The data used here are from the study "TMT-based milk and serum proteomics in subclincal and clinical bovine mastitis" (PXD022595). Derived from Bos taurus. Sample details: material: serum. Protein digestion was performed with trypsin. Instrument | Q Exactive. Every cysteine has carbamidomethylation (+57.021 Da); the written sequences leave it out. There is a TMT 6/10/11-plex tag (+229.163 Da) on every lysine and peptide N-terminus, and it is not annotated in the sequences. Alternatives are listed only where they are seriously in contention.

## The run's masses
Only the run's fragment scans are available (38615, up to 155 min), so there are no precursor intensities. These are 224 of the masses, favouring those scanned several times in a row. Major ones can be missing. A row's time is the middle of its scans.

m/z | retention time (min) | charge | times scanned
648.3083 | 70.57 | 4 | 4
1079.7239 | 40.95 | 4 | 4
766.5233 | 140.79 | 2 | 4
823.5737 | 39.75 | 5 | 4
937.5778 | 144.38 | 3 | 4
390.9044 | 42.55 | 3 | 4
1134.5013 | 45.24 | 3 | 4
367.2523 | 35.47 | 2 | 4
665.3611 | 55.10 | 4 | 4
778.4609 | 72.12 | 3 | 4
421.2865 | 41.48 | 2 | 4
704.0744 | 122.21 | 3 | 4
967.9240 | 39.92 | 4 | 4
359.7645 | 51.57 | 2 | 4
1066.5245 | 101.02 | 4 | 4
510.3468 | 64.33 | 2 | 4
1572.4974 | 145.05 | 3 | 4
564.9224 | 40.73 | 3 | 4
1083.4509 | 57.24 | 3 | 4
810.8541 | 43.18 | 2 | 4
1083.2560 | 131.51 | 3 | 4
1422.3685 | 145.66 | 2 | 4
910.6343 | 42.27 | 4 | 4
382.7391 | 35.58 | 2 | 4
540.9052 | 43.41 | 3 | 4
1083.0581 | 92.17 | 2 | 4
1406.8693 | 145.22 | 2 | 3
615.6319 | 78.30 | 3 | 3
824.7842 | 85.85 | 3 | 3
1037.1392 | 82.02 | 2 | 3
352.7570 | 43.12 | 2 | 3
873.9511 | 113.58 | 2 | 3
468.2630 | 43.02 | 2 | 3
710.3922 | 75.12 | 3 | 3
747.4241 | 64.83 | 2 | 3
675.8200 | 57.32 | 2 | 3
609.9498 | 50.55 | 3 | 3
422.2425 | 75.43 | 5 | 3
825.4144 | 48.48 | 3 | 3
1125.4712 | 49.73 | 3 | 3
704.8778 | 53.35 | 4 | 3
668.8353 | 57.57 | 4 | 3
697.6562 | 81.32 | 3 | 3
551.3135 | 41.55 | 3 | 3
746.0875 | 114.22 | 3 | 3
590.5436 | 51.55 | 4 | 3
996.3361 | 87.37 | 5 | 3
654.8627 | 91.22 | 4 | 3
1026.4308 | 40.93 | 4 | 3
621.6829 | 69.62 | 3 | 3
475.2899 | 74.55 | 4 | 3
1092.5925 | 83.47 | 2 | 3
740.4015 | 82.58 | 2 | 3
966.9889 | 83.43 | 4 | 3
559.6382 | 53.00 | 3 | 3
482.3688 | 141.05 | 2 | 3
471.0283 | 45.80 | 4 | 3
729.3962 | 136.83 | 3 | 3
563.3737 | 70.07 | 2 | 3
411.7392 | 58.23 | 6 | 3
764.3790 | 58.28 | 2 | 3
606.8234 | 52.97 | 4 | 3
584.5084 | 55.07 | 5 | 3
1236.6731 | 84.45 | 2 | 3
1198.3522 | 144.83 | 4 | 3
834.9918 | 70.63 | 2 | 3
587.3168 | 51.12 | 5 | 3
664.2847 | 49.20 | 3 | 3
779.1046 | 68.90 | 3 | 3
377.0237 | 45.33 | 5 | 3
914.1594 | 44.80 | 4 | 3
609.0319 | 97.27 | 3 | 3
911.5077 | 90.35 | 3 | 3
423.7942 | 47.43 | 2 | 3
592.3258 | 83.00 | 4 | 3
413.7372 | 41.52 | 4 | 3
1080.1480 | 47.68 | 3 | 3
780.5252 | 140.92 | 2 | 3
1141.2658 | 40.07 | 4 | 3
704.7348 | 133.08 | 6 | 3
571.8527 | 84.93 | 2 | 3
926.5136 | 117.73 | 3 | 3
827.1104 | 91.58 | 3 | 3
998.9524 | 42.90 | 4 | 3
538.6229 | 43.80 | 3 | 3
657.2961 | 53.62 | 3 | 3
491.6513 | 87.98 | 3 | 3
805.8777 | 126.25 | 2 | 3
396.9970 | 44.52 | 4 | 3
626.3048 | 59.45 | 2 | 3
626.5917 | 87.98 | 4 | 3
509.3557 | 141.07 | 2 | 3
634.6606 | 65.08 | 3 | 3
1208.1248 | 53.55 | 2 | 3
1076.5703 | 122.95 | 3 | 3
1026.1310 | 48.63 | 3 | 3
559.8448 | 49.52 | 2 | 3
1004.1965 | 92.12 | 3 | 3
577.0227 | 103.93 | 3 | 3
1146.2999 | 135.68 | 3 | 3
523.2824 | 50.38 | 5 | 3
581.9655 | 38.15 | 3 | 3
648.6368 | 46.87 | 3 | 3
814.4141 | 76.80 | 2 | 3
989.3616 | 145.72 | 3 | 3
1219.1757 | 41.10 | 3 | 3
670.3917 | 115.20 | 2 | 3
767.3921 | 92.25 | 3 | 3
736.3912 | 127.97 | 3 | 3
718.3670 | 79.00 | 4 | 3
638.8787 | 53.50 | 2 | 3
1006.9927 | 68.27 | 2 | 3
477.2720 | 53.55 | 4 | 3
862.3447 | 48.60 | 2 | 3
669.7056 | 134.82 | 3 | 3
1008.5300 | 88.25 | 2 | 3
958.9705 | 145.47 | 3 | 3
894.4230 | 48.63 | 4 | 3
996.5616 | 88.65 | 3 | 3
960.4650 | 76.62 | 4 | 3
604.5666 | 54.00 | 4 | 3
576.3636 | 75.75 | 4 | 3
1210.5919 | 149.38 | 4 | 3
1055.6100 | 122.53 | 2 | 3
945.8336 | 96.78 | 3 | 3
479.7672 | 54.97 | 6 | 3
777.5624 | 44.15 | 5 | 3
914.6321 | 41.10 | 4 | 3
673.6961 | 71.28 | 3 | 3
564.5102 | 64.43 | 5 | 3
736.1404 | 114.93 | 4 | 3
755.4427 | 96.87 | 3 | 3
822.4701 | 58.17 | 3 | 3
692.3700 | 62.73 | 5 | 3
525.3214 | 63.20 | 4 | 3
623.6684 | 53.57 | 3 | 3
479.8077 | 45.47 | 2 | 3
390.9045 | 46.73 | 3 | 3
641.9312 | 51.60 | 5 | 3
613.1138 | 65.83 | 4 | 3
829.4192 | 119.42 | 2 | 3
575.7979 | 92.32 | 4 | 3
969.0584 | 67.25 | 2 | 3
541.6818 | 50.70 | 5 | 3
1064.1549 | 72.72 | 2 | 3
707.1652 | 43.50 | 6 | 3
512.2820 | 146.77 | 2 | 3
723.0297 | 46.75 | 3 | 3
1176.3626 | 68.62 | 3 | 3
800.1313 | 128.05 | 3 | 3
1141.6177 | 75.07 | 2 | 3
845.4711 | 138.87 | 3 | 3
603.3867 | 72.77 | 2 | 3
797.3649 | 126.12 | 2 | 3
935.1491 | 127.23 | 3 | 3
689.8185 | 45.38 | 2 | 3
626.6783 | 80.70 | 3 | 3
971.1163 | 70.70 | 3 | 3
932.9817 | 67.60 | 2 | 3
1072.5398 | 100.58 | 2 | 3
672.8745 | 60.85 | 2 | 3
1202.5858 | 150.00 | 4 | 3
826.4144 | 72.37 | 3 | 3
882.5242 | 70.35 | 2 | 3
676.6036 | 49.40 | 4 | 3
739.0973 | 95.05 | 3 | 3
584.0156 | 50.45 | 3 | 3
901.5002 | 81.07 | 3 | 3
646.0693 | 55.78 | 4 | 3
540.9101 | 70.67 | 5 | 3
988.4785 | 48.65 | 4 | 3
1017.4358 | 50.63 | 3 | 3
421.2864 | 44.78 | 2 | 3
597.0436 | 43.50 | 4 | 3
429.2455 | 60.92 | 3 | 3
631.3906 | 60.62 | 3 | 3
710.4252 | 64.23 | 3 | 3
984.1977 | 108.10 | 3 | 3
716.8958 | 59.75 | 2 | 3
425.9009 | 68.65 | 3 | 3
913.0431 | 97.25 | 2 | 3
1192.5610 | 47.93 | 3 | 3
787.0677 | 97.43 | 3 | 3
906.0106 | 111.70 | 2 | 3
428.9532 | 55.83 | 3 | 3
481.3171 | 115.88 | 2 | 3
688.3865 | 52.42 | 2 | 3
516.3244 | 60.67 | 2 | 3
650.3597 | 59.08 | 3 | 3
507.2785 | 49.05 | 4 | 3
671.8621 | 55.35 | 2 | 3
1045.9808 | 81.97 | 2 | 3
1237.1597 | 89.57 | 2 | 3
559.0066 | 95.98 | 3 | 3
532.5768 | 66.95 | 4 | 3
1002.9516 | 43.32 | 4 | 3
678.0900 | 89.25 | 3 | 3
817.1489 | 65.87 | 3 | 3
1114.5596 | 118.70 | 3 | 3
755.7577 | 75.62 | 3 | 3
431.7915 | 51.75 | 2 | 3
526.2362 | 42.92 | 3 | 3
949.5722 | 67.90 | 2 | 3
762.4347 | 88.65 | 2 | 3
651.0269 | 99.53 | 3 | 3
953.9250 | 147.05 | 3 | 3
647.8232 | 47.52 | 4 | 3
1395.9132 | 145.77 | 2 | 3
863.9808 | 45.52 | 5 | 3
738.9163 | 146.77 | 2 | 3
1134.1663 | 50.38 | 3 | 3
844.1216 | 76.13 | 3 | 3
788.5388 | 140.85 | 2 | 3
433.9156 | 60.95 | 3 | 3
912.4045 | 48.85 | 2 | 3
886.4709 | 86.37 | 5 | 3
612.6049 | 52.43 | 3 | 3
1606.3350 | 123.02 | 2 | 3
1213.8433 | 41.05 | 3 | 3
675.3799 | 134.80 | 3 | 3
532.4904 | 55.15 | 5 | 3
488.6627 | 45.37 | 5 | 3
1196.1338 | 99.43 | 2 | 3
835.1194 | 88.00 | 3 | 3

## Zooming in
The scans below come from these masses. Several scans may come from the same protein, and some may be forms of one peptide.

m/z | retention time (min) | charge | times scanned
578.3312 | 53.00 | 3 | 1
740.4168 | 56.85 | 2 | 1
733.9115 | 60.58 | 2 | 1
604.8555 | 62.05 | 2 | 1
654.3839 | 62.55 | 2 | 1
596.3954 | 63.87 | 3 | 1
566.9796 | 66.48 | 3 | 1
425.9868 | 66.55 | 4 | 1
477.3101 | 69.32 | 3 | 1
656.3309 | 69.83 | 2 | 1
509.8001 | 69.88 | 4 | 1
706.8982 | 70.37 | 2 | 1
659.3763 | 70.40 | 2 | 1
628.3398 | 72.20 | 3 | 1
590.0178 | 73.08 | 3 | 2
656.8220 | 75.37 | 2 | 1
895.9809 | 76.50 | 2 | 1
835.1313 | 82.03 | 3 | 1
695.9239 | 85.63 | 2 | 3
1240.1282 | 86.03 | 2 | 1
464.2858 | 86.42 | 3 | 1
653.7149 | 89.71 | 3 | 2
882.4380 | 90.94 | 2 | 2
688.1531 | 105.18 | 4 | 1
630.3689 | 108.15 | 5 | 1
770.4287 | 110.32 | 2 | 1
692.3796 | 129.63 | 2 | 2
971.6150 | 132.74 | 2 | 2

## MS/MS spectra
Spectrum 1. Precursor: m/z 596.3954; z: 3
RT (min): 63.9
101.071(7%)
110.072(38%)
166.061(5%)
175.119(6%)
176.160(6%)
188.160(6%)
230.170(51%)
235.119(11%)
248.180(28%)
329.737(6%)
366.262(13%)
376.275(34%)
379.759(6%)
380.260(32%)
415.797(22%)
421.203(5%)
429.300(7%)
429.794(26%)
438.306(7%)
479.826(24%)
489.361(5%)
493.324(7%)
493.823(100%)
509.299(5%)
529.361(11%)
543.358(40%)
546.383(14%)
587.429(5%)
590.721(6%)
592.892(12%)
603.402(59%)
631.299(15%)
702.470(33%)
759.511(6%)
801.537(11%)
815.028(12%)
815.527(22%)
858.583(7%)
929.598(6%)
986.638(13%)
Match: KATVQVVGGLK
How sure: 99%
Protein: Kininogen-2 (KNG2, P01045)
Peak assignments: y1 376.275, y2 489.361, y3 546.383, y4 603.402, y5 702.470, y6 801.537, y7 929.598, b1 587.429, b2²⁺ 329.737, b3 759.511, b3²⁺ 380.260, b4 858.583, b4²⁺ 429.794, b5 986.638, b5²⁺ 493.823, b6²⁺ 543.358, b7²⁺ 592.892, prec-NH3³⁺ 590.721, imm. Q 101.071, whole tag 230.170

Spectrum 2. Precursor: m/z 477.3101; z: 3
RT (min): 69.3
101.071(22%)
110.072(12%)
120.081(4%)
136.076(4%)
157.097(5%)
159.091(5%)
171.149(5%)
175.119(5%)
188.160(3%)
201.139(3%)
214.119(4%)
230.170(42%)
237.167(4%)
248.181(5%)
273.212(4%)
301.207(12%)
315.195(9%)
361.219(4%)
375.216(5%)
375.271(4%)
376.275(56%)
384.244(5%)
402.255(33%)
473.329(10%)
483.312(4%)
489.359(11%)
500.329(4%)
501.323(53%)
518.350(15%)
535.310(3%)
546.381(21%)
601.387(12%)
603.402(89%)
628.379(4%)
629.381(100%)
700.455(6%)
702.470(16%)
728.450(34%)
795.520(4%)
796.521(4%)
Relative to scan 1, this peptide measures about 357.26 Da lighter. Shared peaks include scan 1's y1, y2, y3, y4 and y5. Moved by the same mass: that scan's b3 to 402.255 (b2 here), b4 to 501.323 (b3 here), b5 to 629.381 (b4 here).
Match: ATVQVVGGLK
How sure: 99%
Protein: Kininogen-2 (KNG2, P01045)
Peak assignments: y1 376.275, y2 489.359, y3 546.381, y4 603.402, y5 702.470, b1 301.207, b2 402.255, b3 501.323, b4 629.381, b5 728.450, b2-H2O 384.244, b3-H2O 483.312, a1 273.212, a3 473.329, a4 601.387, a5 700.455, int(VG) 157.097, int(VGG) 214.119, imm. Q 101.071, whole tag 230.170

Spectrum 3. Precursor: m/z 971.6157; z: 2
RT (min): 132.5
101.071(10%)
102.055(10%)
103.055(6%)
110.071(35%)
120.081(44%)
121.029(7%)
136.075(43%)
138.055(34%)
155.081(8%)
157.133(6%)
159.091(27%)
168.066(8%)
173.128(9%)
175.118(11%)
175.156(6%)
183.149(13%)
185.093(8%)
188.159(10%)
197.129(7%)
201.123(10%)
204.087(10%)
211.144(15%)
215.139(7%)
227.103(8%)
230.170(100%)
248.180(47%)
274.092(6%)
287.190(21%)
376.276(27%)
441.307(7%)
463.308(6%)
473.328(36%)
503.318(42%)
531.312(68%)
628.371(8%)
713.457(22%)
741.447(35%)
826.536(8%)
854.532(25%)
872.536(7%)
Match: no peptide assigned

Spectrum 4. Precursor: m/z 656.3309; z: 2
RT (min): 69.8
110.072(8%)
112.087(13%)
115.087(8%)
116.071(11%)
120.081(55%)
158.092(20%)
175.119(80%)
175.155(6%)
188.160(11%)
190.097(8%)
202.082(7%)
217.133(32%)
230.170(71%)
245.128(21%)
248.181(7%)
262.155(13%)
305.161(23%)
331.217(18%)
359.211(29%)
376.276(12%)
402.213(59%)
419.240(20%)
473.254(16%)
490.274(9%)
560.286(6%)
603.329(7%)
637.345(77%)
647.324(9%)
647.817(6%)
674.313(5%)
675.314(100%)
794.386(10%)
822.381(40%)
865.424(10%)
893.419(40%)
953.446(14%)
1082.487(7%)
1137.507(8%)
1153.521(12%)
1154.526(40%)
Match: ENSDFAPFR
How sure: 99%
Protein: Histidine-rich glycoprotein (HRG, A0AAA9SPT2)
Peak assignments: y1 175.119, y3 419.240, y4 490.274, y5 637.345, y8 953.446, b1 359.211, b2 473.254, b3 560.286, b4 675.314, b5 822.381, b6 893.419, y1-NH3 158.092, y2-NH3 305.161, y3-NH3 402.213, a1 331.217, a5 794.386, a6 865.424, prec-H2O²⁺ 647.324, prec-NH3²⁺ 647.817, int(NS) 202.082, int(PF-CO) 217.133, int(PF) 245.128, imm. R-NH3 112.087, imm. F 120.081, whole tag 230.170

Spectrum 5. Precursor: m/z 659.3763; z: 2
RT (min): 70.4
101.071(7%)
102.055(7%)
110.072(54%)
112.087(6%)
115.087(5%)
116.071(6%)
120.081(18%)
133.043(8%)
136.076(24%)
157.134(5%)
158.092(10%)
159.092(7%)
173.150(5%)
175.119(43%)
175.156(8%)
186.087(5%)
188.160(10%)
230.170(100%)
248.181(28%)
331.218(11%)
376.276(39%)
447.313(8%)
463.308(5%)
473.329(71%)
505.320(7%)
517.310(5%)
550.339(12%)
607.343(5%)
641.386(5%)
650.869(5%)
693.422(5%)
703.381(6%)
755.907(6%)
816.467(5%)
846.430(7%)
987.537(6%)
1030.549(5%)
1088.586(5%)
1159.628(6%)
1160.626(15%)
Match: TWNQSIALR
How sure: 99%
Protein: Coagulation factor V (F5, Q28107)
Peak assignments: y1 175.119, y8 987.537, b1 331.218, b5 846.430, b7 1030.549, y1-NH3 158.092, prec-NH3²⁺ 650.869, imm. Q 101.071, imm. R-NH3 112.087, imm. W 159.092, whole tag 230.170

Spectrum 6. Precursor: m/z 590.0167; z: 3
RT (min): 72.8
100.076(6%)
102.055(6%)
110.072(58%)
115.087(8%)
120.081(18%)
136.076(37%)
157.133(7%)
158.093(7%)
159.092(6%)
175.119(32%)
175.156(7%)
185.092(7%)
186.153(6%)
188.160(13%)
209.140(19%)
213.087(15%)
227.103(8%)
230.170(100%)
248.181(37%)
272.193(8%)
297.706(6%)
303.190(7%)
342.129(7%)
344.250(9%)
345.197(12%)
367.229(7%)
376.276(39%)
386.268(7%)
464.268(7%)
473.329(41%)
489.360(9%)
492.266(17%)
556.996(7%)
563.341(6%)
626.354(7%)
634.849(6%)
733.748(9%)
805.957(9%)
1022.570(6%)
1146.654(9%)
Match: RHPEYAVWVLLR
How sure: 35%
Peak assignments: y1 175.119, b1 386.268, b6²⁺ 492.266, b8²⁺ 634.849, y1-NH3 158.093, imm. E 102.055, imm. H 110.072, imm. Y 136.076, imm. W 159.092, whole tag 230.170

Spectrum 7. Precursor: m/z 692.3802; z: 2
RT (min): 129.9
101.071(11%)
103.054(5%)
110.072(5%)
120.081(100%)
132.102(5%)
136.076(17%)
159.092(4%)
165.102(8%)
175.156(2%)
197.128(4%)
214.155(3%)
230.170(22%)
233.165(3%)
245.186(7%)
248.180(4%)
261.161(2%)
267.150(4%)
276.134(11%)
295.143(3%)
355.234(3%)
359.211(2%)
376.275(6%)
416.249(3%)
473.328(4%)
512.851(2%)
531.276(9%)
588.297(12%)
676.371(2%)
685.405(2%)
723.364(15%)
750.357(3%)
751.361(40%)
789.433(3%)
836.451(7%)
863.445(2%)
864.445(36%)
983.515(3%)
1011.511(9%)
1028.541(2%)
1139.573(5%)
Match: WDGYLFQLL
How sure: 99%
Protein: Histidine-rich glycoprotein (HRG, A0AAA9SPT2)
Peak assignments: y1 132.102, y2 245.186, b1 416.249, b2 531.276, b3 588.297, b4 751.361, b5 864.445, b6 1011.511, b7 1139.573, y3-H2O 355.234, y7-NH3 836.451, a4 723.364, a6 983.515, int(LF-CO) 233.165, int(LF) 261.161, int(FQ) 276.134, imm. Q 101.071, imm. F 120.081, imm. Y 136.076, imm. W 159.092, whole tag 230.170

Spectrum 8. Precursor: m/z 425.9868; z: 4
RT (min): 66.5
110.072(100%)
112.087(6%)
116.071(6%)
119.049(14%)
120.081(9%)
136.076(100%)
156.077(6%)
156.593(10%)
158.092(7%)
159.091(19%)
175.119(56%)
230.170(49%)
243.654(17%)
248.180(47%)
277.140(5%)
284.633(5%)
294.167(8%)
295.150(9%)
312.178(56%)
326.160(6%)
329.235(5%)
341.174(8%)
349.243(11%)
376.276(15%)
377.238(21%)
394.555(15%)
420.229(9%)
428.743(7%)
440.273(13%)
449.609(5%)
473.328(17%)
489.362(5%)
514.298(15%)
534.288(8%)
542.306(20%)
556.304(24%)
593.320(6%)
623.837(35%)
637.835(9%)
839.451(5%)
Match: FHWRPTGYIHR as its M+2 isotope
How sure: 99%
Protein: Histidine-rich glycoprotein (HRG, A0AAA9SPT2)
Peak assignments: y1 175.119, y2 312.178, y2²⁺ 156.593, y9²⁺ 593.320, b1 377.238, b2 514.298, b4²⁺ 428.743, b7²⁺ 556.304, b8²⁺ 637.835, y1-NH3 158.092, y2-H2O 294.167, y2-NH3 295.150, b4-NH3 839.451, b4-NH3²⁺ 420.229, a1 349.243, imm. H 110.072, imm. R-NH3 112.087, imm. F 120.081, imm. Y 136.076, imm. W 159.091, whole tag 230.170

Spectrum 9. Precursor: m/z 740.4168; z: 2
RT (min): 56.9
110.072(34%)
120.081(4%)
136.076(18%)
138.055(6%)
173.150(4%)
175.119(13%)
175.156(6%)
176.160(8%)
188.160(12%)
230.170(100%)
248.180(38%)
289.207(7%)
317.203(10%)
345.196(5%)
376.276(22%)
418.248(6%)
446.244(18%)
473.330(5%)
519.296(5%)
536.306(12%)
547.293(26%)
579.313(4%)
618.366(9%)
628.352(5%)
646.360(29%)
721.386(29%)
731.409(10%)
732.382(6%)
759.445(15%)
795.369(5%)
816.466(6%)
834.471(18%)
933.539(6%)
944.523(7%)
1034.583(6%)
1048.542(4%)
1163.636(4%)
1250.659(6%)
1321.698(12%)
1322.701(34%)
Match: SETVIGQCK
How sure: 99%
Protein: Histidine-rich glycoprotein (HRG, A0AAA9SPT2)
Peak assignments: y1 376.276, y2 536.306, y4 721.386, y5 834.471, y6 933.539, y7 1034.583, y8 1163.636, b1 317.203, b2 446.244, b3 547.293, b4 646.360, b5 759.445, b6 816.466, b7 944.523, b4-H2O 628.352, a1 289.207, a2 418.248, a3 519.296, a4 618.366, prec-H2O²⁺ 731.409, whole tag 230.170

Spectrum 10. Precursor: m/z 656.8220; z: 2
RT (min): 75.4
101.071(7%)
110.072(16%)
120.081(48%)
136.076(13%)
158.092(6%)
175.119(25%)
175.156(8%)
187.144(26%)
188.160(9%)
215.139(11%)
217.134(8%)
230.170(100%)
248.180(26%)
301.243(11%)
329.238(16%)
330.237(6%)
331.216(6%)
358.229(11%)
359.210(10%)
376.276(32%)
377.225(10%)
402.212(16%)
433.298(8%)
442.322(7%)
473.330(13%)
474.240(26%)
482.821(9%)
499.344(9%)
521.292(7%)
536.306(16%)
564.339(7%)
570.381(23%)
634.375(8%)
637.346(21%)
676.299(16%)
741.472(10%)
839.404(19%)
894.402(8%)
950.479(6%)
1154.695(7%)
Relative to scan 4, this peptide measures about 0.98 Da heavier. Recurring here: that scan's b1, y1 and y5. Shifted by that mass: that scan's b2 to 474.240, b4 to 676.299, b6 to 894.402.
Match: EN[Deamidated]SDFAPFR
How sure: 99%
Protein: Histidine-rich glycoprotein (HRG, A0AAA9SPT2)
Peak assignments: y1 175.119, y5 637.346, y7 839.404, b1 359.210, b2 474.240, b4 676.299, b6 894.402, y1-NH3 158.092, y3-NH3 402.212, a1 331.216, imm. F 120.081, whole tag 230.170

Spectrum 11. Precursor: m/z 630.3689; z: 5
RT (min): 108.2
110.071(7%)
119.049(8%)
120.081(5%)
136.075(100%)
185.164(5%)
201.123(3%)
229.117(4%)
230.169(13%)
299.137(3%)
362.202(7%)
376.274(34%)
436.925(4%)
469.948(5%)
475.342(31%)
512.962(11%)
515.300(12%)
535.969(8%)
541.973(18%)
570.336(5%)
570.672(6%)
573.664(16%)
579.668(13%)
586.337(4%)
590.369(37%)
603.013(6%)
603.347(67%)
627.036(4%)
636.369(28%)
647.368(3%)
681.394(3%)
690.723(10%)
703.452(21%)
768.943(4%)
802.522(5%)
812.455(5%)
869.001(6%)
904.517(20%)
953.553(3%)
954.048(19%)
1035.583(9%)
Match: VADAHLDKVESIAVYYLVLDVK
How sure: 99%
Protein: Histidine-rich glycoprotein (HRG, A0AAA9SPT2)
Peak assignments: y1 376.274, y2 475.342, y3 590.369, y4 703.452, y5 802.522, b3 515.300, b4 586.337, b5²⁺ 362.202, b8³⁺ 436.925, b9³⁺ 469.948, b10²⁺ 768.943, b10³⁺ 512.962, b11²⁺ 812.455, b11³⁺ 541.973, b12²⁺ 869.001, b12³⁺ 579.668, b13²⁺ 904.517, b13³⁺ 603.347, b14²⁺ 954.048, b14³⁺ 636.369, b15²⁺ 1035.583, b15³⁺ 690.723, int(SI) 201.123, int(LD) 229.117, imm. H 110.071, imm. Y 136.075, whole tag 230.169

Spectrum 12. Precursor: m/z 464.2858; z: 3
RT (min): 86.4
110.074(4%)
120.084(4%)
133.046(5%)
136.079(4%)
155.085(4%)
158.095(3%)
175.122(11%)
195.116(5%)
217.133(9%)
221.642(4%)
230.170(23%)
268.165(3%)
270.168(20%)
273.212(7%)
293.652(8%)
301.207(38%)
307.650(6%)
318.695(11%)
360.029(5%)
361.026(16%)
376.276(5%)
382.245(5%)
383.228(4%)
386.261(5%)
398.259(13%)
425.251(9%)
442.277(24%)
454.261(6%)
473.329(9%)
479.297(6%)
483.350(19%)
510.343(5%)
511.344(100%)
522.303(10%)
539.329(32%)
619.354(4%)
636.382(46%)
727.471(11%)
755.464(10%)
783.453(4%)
Match: APLPFPPPGLR
How sure: 99%
Protein: Histidine-rich glycoprotein (HRG, A0AAA9SPT2)
Peak assignments: y4 442.277, y4²⁺ 221.642, y5 539.329, y5²⁺ 270.168, y6 636.382, y6²⁺ 318.695, y7 783.453, b1 301.207, b2 398.259, b3 511.344, b5 755.464, y4-NH3 425.251, y5-NH3 522.303, y6-NH3 619.354, a1 273.212, a3 483.350, a5 727.471, int(PGL) 268.165, whole tag 230.170

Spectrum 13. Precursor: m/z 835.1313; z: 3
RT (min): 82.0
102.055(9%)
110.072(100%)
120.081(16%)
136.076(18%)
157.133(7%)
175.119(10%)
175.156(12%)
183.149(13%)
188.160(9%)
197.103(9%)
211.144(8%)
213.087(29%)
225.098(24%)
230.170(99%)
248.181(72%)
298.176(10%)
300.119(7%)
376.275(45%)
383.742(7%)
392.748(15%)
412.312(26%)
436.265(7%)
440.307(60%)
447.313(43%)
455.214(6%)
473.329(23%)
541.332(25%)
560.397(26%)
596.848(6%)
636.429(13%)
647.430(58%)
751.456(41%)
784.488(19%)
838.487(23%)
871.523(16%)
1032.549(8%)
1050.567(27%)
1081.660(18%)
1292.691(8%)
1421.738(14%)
Match: PIPVDSPDLEEPLSHSIAK as its M+1 isotope
How sure: 90%
Protein: Kininogen-1 (KNG1, P01044)
Peak assignments: y1 376.275, y2 447.313, y3 560.397, y4 647.430, y5 784.488, y5²⁺ 392.748, y6 871.523, y6²⁺ 436.265, y8 1081.660, y8²⁺ 541.332, b2 440.307, b4 636.429, b5 751.456, b6 838.487, b8 1050.567, b10 1292.691, b11 1421.738, y5-H2O²⁺ 383.742, y9-H2O²⁺ 596.848, b8-H2O 1032.549, a2 412.312, int(IP-CO) 183.149, int(SH-CO) 197.103, int(IP) 211.144, int(PD) 213.087, int(SH) 225.098, int(PLS) 298.176, int(DSP) 300.119, int(PDLE) 455.214, imm. E 102.055, imm. H 110.072, whole tag 230.170

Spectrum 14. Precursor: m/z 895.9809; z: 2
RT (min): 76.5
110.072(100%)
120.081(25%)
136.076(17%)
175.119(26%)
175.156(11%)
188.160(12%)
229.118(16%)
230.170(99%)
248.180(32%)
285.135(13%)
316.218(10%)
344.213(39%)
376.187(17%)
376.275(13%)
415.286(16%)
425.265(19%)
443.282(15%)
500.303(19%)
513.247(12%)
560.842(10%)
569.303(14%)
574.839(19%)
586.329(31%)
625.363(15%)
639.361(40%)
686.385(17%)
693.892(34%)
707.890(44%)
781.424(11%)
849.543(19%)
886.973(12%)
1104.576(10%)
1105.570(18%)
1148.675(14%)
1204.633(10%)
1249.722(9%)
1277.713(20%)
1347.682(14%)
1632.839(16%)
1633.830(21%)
Match: GVDWYQQVPGSGLR
How sure: 50%
Protein: Ig lamda chain variable region (A0A6B9SDW4), if the peptide is right
Peak assignments: y1 175.119, y6 586.329, y10 1104.576, y6-NH3 569.303, prec-H2O²⁺ 886.973, imm. Y 136.076, whole tag 230.170

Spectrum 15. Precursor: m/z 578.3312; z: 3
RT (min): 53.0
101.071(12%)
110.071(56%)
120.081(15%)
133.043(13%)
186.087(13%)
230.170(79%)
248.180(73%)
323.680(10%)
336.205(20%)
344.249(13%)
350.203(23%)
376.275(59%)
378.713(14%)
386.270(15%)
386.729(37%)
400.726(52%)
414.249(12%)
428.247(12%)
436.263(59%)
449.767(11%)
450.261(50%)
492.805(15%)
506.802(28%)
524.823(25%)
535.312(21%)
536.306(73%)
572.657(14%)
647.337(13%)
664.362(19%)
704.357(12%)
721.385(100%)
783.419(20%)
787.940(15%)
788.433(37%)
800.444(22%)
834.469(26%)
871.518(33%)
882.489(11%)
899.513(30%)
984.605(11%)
Against scan 9, the neutral mass is about 253.15 Da heavier. Recurring here: that scan's y1, y2, y4 and y5. Shifted by that mass: scan 9's b3 to 800.444 (b5 here), b4 to 899.513 (b6 here).
Match: RPSETVIGQCK
How sure: 99%
Protein: Histidine-rich glycoprotein (HRG, A0AAA9SPT2)
Peak assignments: y1 376.275, y2 536.306, y3 664.362, y4 721.385, y5 834.469, b1 386.270, b4²⁺ 350.203, b5 800.444, b5²⁺ 400.726, b6 899.513, b6²⁺ 450.261, b7²⁺ 506.802, b8²⁺ 535.312, y3-NH3 647.337, y4-NH3 704.357, b5-NH3 783.419, b6-NH3 882.489, a6 871.518, prec-NH3³⁺ 572.657, int(GQ) 186.087, imm. Q 101.071, imm. C(cam) 133.043, whole tag 230.170

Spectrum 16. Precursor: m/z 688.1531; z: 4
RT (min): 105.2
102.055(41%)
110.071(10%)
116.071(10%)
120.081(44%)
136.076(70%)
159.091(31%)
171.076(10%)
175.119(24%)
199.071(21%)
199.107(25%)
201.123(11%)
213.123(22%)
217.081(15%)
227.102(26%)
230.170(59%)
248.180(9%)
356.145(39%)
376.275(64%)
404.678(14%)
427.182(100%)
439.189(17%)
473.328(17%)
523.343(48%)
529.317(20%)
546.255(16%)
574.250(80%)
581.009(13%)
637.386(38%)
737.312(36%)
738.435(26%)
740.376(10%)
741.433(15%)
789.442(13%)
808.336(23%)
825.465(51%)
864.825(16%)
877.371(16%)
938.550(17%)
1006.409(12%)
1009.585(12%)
Match: unassigned

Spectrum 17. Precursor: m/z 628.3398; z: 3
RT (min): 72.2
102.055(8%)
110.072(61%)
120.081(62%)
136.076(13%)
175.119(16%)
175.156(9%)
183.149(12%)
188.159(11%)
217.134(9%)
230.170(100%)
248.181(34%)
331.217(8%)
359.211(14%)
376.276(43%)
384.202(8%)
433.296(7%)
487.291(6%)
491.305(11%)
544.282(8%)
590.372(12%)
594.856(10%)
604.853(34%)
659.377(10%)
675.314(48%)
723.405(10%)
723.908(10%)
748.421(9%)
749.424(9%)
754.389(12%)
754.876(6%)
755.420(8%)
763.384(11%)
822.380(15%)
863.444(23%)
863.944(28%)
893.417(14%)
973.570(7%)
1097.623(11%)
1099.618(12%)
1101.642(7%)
Relative to scan 4, the neutral mass is about 571.35 Da heavier. The peaks in common include scan 4's b1, b4, b5 and b6.
Match: ENSDFAPFRVDK
How sure: 99%
Protein: Histidine-rich glycoprotein (HRG, A0AAA9SPT2)
Peak assignments: y1 376.276, y2 491.305, y3 590.372, y8²⁺ 604.853, b1 359.211, b4 675.314, b5 822.380, b6 893.417, y6-NH3 973.570, y6-NH3²⁺ 487.291, y11-NH3²⁺ 754.389, a1 331.217, imm. E 102.055, imm. F 120.081, whole tag 230.170

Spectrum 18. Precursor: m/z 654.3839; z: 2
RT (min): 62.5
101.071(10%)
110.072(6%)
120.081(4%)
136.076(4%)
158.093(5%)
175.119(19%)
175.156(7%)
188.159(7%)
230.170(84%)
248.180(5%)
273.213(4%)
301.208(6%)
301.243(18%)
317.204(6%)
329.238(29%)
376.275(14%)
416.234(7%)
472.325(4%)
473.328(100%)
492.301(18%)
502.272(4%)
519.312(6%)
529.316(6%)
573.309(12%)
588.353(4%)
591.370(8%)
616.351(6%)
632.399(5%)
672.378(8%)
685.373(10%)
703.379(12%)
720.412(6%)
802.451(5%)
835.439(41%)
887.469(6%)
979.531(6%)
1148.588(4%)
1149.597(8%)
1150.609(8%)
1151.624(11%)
Match: none found

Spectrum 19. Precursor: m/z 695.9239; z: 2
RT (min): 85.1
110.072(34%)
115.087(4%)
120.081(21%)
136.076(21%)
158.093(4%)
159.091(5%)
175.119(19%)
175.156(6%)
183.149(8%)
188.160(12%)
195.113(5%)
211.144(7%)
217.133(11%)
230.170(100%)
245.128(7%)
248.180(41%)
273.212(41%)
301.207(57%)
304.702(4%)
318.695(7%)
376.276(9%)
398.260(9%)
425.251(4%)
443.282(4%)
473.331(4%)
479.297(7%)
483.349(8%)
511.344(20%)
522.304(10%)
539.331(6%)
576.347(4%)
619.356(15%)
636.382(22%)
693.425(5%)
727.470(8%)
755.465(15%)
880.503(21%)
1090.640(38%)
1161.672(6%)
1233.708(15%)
The same neutral mass as scan 12, at another charge. Recurring here: that scan's b1, b2, b3, b5, y5, y6 and y6²⁺.
Match: APLPFPPPGLR
How sure: 99%
Protein: Histidine-rich glycoprotein (HRG, A0AAA9SPT2)
Peak assignments: y1 175.119, y5 539.331, y6 636.382, y6²⁺ 318.695, y8 880.503, y10 1090.640, b1 301.207, b2 398.260, b3 511.344, b5 755.465, y1-NH3 158.093, y4-NH3 425.251, y5-NH3 522.304, y6-NH3 619.356, a1 273.212, a3 483.349, a5 727.470, int(PL-CO) 183.149, int(PP) 195.113, int(PL) 211.144, int(PF-CO) 217.133, int(PF) 245.128, imm. F 120.081, whole tag 230.170

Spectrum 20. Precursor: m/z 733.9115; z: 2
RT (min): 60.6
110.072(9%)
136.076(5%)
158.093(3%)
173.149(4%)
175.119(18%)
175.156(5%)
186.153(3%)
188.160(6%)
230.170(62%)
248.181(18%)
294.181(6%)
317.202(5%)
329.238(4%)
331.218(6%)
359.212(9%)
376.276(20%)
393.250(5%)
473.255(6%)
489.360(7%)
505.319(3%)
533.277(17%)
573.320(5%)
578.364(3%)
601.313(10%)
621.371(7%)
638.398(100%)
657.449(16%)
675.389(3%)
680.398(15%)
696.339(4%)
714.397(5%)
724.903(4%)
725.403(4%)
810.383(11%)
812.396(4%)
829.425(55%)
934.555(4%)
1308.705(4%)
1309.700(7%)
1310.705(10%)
Match: ENQIDPPVVAR
How sure: 99%
Protein: Coagulation factor V (F5, Q28107)
Peak assignments: y1 175.119, y6 638.398, b1 359.212, b2 473.255, b3 601.313, b4 714.397, b5 829.425, y1-NH3 158.093, y6-NH3 621.371, b5-NH3 812.396, a1 331.218, a3 573.320, prec-H2O²⁺ 724.903, prec-NH3²⁺ 725.403, int(PPV) 294.181, int(PPVV) 393.250, whole tag 230.170

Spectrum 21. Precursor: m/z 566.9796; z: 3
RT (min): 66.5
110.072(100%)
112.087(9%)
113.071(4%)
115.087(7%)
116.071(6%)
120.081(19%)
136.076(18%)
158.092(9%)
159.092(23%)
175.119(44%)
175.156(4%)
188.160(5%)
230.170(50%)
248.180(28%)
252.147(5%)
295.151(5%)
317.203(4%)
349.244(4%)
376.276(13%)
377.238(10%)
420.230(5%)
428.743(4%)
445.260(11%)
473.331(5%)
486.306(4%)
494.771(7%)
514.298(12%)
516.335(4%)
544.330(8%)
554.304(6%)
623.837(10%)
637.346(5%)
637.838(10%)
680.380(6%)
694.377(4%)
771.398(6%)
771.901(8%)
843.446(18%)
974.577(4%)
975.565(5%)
Match: FHWRPTGYIHR
How sure: 99%
Protein: Histidine-rich glycoprotein (HRG, A0AAA9SPT2)
Peak assignments: y1 175.119, y7 843.446, b1 377.238, b2 514.298, b4²⁺ 428.743, b8²⁺ 637.838, b9²⁺ 694.377, y1-NH3 158.092, y2-NH3 295.151, b4-NH3²⁺ 420.230, a1 349.244, a2 486.306, imm. H 110.072, imm. R-NH3 112.087, imm. F 120.081, imm. Y 136.076, imm. W 159.092, whole tag 230.170

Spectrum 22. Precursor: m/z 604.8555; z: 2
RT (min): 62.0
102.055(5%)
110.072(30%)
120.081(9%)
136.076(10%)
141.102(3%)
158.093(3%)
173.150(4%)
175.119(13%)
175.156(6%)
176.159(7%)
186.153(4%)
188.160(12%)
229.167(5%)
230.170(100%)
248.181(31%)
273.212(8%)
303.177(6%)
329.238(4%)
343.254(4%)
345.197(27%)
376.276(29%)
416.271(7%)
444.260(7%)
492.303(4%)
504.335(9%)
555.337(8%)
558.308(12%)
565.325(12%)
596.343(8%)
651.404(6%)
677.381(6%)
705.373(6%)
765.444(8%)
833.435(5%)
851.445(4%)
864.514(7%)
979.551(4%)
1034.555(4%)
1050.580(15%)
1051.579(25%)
Match: N[Deamidated]VGGGAFK
How sure: 99%
Protein: Retroelement silencing factor 1 (RESF1, A0A3Q1M436)
Peak assignments: y1 376.276, y4 651.404, y6 765.444, y7 864.514, b1 345.197, b4 558.308, b7 833.435, a2 416.271, prec-NH3²⁺ 596.343, imm. F 120.081, whole tag 230.170

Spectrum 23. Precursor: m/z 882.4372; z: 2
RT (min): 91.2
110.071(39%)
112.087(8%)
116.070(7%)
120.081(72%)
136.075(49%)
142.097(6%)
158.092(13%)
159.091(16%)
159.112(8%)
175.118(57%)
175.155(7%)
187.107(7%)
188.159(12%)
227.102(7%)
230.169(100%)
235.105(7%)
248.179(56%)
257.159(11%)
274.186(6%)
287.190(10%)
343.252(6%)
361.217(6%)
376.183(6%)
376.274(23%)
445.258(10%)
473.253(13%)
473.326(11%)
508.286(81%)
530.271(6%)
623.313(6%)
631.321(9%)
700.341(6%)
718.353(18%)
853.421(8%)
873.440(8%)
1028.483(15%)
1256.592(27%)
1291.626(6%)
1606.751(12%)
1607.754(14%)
Match: GGEGTSYFLDFSVR
How sure: 90%
Protein: Histidine-rich glycoprotein (HRG, A0AAA9SPT2)
Peak assignments: y1 175.118, y2 274.186, y3 361.217, y4 508.286, y5 623.313, y11 1291.626, b1 287.190, b3 473.253, b4 530.271, b5 631.321, b6 718.353, b8 1028.483, b10 1256.592, y1-NH3 158.092, y2-NH3 257.159, b6-H2O 700.341, a3 445.258, prec-H2O²⁺ 873.440, int(SV-CO) 159.112, int(SV) 187.107, int(FS) 235.105, int(FLD) 376.183, imm. R-NH3 112.087, imm. F 120.081, imm. Y 136.075, whole tag 230.169

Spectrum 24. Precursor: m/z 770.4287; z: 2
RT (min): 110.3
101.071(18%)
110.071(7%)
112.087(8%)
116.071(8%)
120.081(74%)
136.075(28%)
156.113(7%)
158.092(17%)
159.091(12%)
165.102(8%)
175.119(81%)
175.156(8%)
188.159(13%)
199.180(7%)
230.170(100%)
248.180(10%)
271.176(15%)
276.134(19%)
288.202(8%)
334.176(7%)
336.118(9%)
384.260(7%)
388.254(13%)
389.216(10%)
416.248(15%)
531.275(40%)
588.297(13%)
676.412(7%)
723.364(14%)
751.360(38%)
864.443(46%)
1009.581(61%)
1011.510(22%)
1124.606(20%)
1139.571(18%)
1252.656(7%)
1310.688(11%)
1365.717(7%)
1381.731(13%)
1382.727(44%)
Relative to scan 7, this peptide measures about 156.10 Da heavier. Shared peaks include that scan's b1, b2, b3, b4, b5, b6 and b7. Shifted by that mass: that scan's y1 to 288.202 (y2 here).
Match: WDGYLFQLLR
How sure: 99%
Protein: Histidine-rich glycoprotein (HRG, A0AAA9SPT2)
Peak assignments: y1 175.119, y2 288.202, y5 676.412, y8 1009.581, y9 1124.606, b1 416.248, b2 531.275, b3 588.297, b4 751.360, b5 864.443, b6 1011.510, b7 1139.571, b8 1252.656, y1-NH3 158.092, y2-NH3 271.176, y3-NH3 384.260, a1 388.254, a4 723.364, int(FQ) 276.134, int(GYL) 334.176, int(DGY) 336.118, int(LFQ) 389.216, imm. Q 101.071, imm. R-NH3 112.087, imm. F 120.081, imm. Y 136.075, imm. W 159.091, whole tag 230.170

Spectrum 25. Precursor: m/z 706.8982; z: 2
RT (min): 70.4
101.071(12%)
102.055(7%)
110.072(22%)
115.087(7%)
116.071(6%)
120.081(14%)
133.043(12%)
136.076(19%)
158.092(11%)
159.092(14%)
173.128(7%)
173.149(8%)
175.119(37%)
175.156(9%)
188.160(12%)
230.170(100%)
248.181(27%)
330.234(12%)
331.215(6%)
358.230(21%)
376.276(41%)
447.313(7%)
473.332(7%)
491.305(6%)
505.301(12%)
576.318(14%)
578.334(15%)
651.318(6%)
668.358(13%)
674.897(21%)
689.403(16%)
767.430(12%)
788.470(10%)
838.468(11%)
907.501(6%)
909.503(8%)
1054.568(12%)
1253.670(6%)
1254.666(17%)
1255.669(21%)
Match: QFYVAAQSIR as its M+1 isotope
How sure: 99%
Protein: Coagulation factor V (F5, Q28107)
Peak assignments: y1 175.119, y8 907.501, y9 1054.568, b1 358.230, b2 505.301, b3 668.358, b4 767.430, b5 838.468, b6 909.503, y1-NH3 158.092, a1 330.234, imm. Q 101.071, imm. F 120.081, imm. Y 136.076, whole tag 230.170

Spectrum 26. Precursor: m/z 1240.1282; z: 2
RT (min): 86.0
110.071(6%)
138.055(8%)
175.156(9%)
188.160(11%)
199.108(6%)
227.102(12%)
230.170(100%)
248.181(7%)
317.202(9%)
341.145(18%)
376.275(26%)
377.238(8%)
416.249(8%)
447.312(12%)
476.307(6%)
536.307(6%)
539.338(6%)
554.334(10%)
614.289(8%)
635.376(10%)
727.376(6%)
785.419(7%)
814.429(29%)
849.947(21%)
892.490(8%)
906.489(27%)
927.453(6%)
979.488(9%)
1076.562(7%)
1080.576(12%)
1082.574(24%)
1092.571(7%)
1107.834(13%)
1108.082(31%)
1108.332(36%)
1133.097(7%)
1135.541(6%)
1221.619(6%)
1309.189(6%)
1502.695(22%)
Match: FVQSDDVDYVPEDTVYK as its M+2 isotope
How sure: 85%
Protein: Coagulation factor V (F5, Q28107)
Peak assignments: y1 376.275, y2 539.338, y7 1080.576, b1 377.238, b2 476.307, b8 1135.541, whole tag 230.170

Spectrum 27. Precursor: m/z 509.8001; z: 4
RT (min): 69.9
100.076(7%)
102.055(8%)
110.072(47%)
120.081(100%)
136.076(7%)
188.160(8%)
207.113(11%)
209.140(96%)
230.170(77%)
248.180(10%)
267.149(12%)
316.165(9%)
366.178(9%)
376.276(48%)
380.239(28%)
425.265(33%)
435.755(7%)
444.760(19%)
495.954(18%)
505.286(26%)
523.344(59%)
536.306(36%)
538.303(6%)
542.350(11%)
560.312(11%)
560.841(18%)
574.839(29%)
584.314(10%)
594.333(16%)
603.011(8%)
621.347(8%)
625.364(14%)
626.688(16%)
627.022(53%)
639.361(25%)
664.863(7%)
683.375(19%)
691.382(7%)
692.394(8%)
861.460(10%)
Match: FKDLREEHFK
How sure: 35%
Peak assignments: y1 376.276, y2 523.344, b3²⁺ 425.265, b8³⁺ 505.286, imm. E 102.055, imm. H 110.072, imm. F 120.081, whole tag 230.170

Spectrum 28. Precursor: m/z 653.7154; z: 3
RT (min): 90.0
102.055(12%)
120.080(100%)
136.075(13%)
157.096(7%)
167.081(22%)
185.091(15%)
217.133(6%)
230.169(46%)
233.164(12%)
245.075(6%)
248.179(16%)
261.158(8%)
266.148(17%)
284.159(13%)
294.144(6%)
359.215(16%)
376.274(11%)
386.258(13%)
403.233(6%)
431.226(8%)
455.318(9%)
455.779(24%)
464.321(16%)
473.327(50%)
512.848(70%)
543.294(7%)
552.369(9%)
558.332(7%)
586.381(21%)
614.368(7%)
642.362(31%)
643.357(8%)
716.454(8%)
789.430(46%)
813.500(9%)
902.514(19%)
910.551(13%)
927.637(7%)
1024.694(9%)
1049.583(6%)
Match: AETITRSPTPTTPK as its M+1 isotope
How sure: 55%
Protein: Proteoglycan 4 (PRG4, G3MYM8), if the peptide is right
Peak assignments: y1 376.274, y2 473.327, b10²⁺ 642.362, y2-H2O 455.318, imm. E 102.055, whole tag 230.169

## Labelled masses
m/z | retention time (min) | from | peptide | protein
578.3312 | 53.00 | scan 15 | RPSETVIGQCK | HRG
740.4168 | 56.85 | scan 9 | SETVIGQCK | HRG
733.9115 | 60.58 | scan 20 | ENQIDPPVVAR | F5
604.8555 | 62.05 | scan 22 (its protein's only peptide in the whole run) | N[Deamidated]VGGGAFK | RESF1 (rests on one peptide)
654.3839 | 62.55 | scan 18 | unknown | -
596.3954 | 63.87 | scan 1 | KATVQVVGGLK | KNG2
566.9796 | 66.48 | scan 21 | FHWRPTGYIHR | HRG
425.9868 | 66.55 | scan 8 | FHWRPTGYIHR as its M+2 isotope | HRG
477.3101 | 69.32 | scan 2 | ATVQVVGGLK | KNG2
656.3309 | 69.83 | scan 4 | ENSDFAPFR | HRG
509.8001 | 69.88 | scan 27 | FKDLREEHFK (only a guess) | -
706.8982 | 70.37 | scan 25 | QFYVAAQSIR as its M+1 isotope | F5
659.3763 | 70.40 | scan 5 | TWNQSIALR | F5
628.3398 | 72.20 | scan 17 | ENSDFAPFRVDK | HRG
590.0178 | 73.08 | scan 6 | RHPEYAVWVLLR (only a guess) | -
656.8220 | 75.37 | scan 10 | EN[Deamidated]SDFAPFR | HRG
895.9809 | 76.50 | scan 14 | GVDWYQQVPGSGLR (only a guess) | Ig lamda chain variable region (A0A6B9SDW4), if the peptide is right
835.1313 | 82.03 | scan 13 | PIPVDSPDLEEPLSHSIAK as its M+1 isotope | KNG1
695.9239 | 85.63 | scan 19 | APLPFPPPGLR | HRG
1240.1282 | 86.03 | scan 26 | FVQSDDVDYVPEDTVYK as its M+2 isotope | F5
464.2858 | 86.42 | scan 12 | APLPFPPPGLR | HRG
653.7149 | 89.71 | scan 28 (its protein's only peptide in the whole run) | AETITRSPTPTTPK as its M+1 isotope (uncertain) | PRG4, if the peptide is right (rests on one peptide)
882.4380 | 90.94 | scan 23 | GGEGTSYFLDFSVR | HRG
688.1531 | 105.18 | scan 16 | unknown | -
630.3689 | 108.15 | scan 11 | VADAHLDKVESIAVYYLVLDVK | HRG
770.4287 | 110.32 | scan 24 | WDGYLFQLLR | HRG
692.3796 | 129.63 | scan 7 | WDGYLFQLL | HRG
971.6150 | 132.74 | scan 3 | unknown | -

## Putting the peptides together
- Scans 1 and 2: 2 peptides of Kininogen-2 (KNG2, P01045). These scans cover residues 303-313 of its 619 residues.
- Scans 4, 7, 8, 9, 10, 11, 12, 15, 17, 19, 21, 23 and 24: 10 peptides of Histidine-rich glycoprotein (HRG, A0AAA9SPT2). These scans cover residues 74-105, 127-137, 199-210, 219-232, 347-357 and 489-499 of its 564 residues.
- Scans 5, 20, 25 and 26: 4 peptides of Coagulation factor V (F5, Q28107). These scans cover residues 33-42, 1587-1603, 2016-2026 and 2194-2202 of its 2211 residues.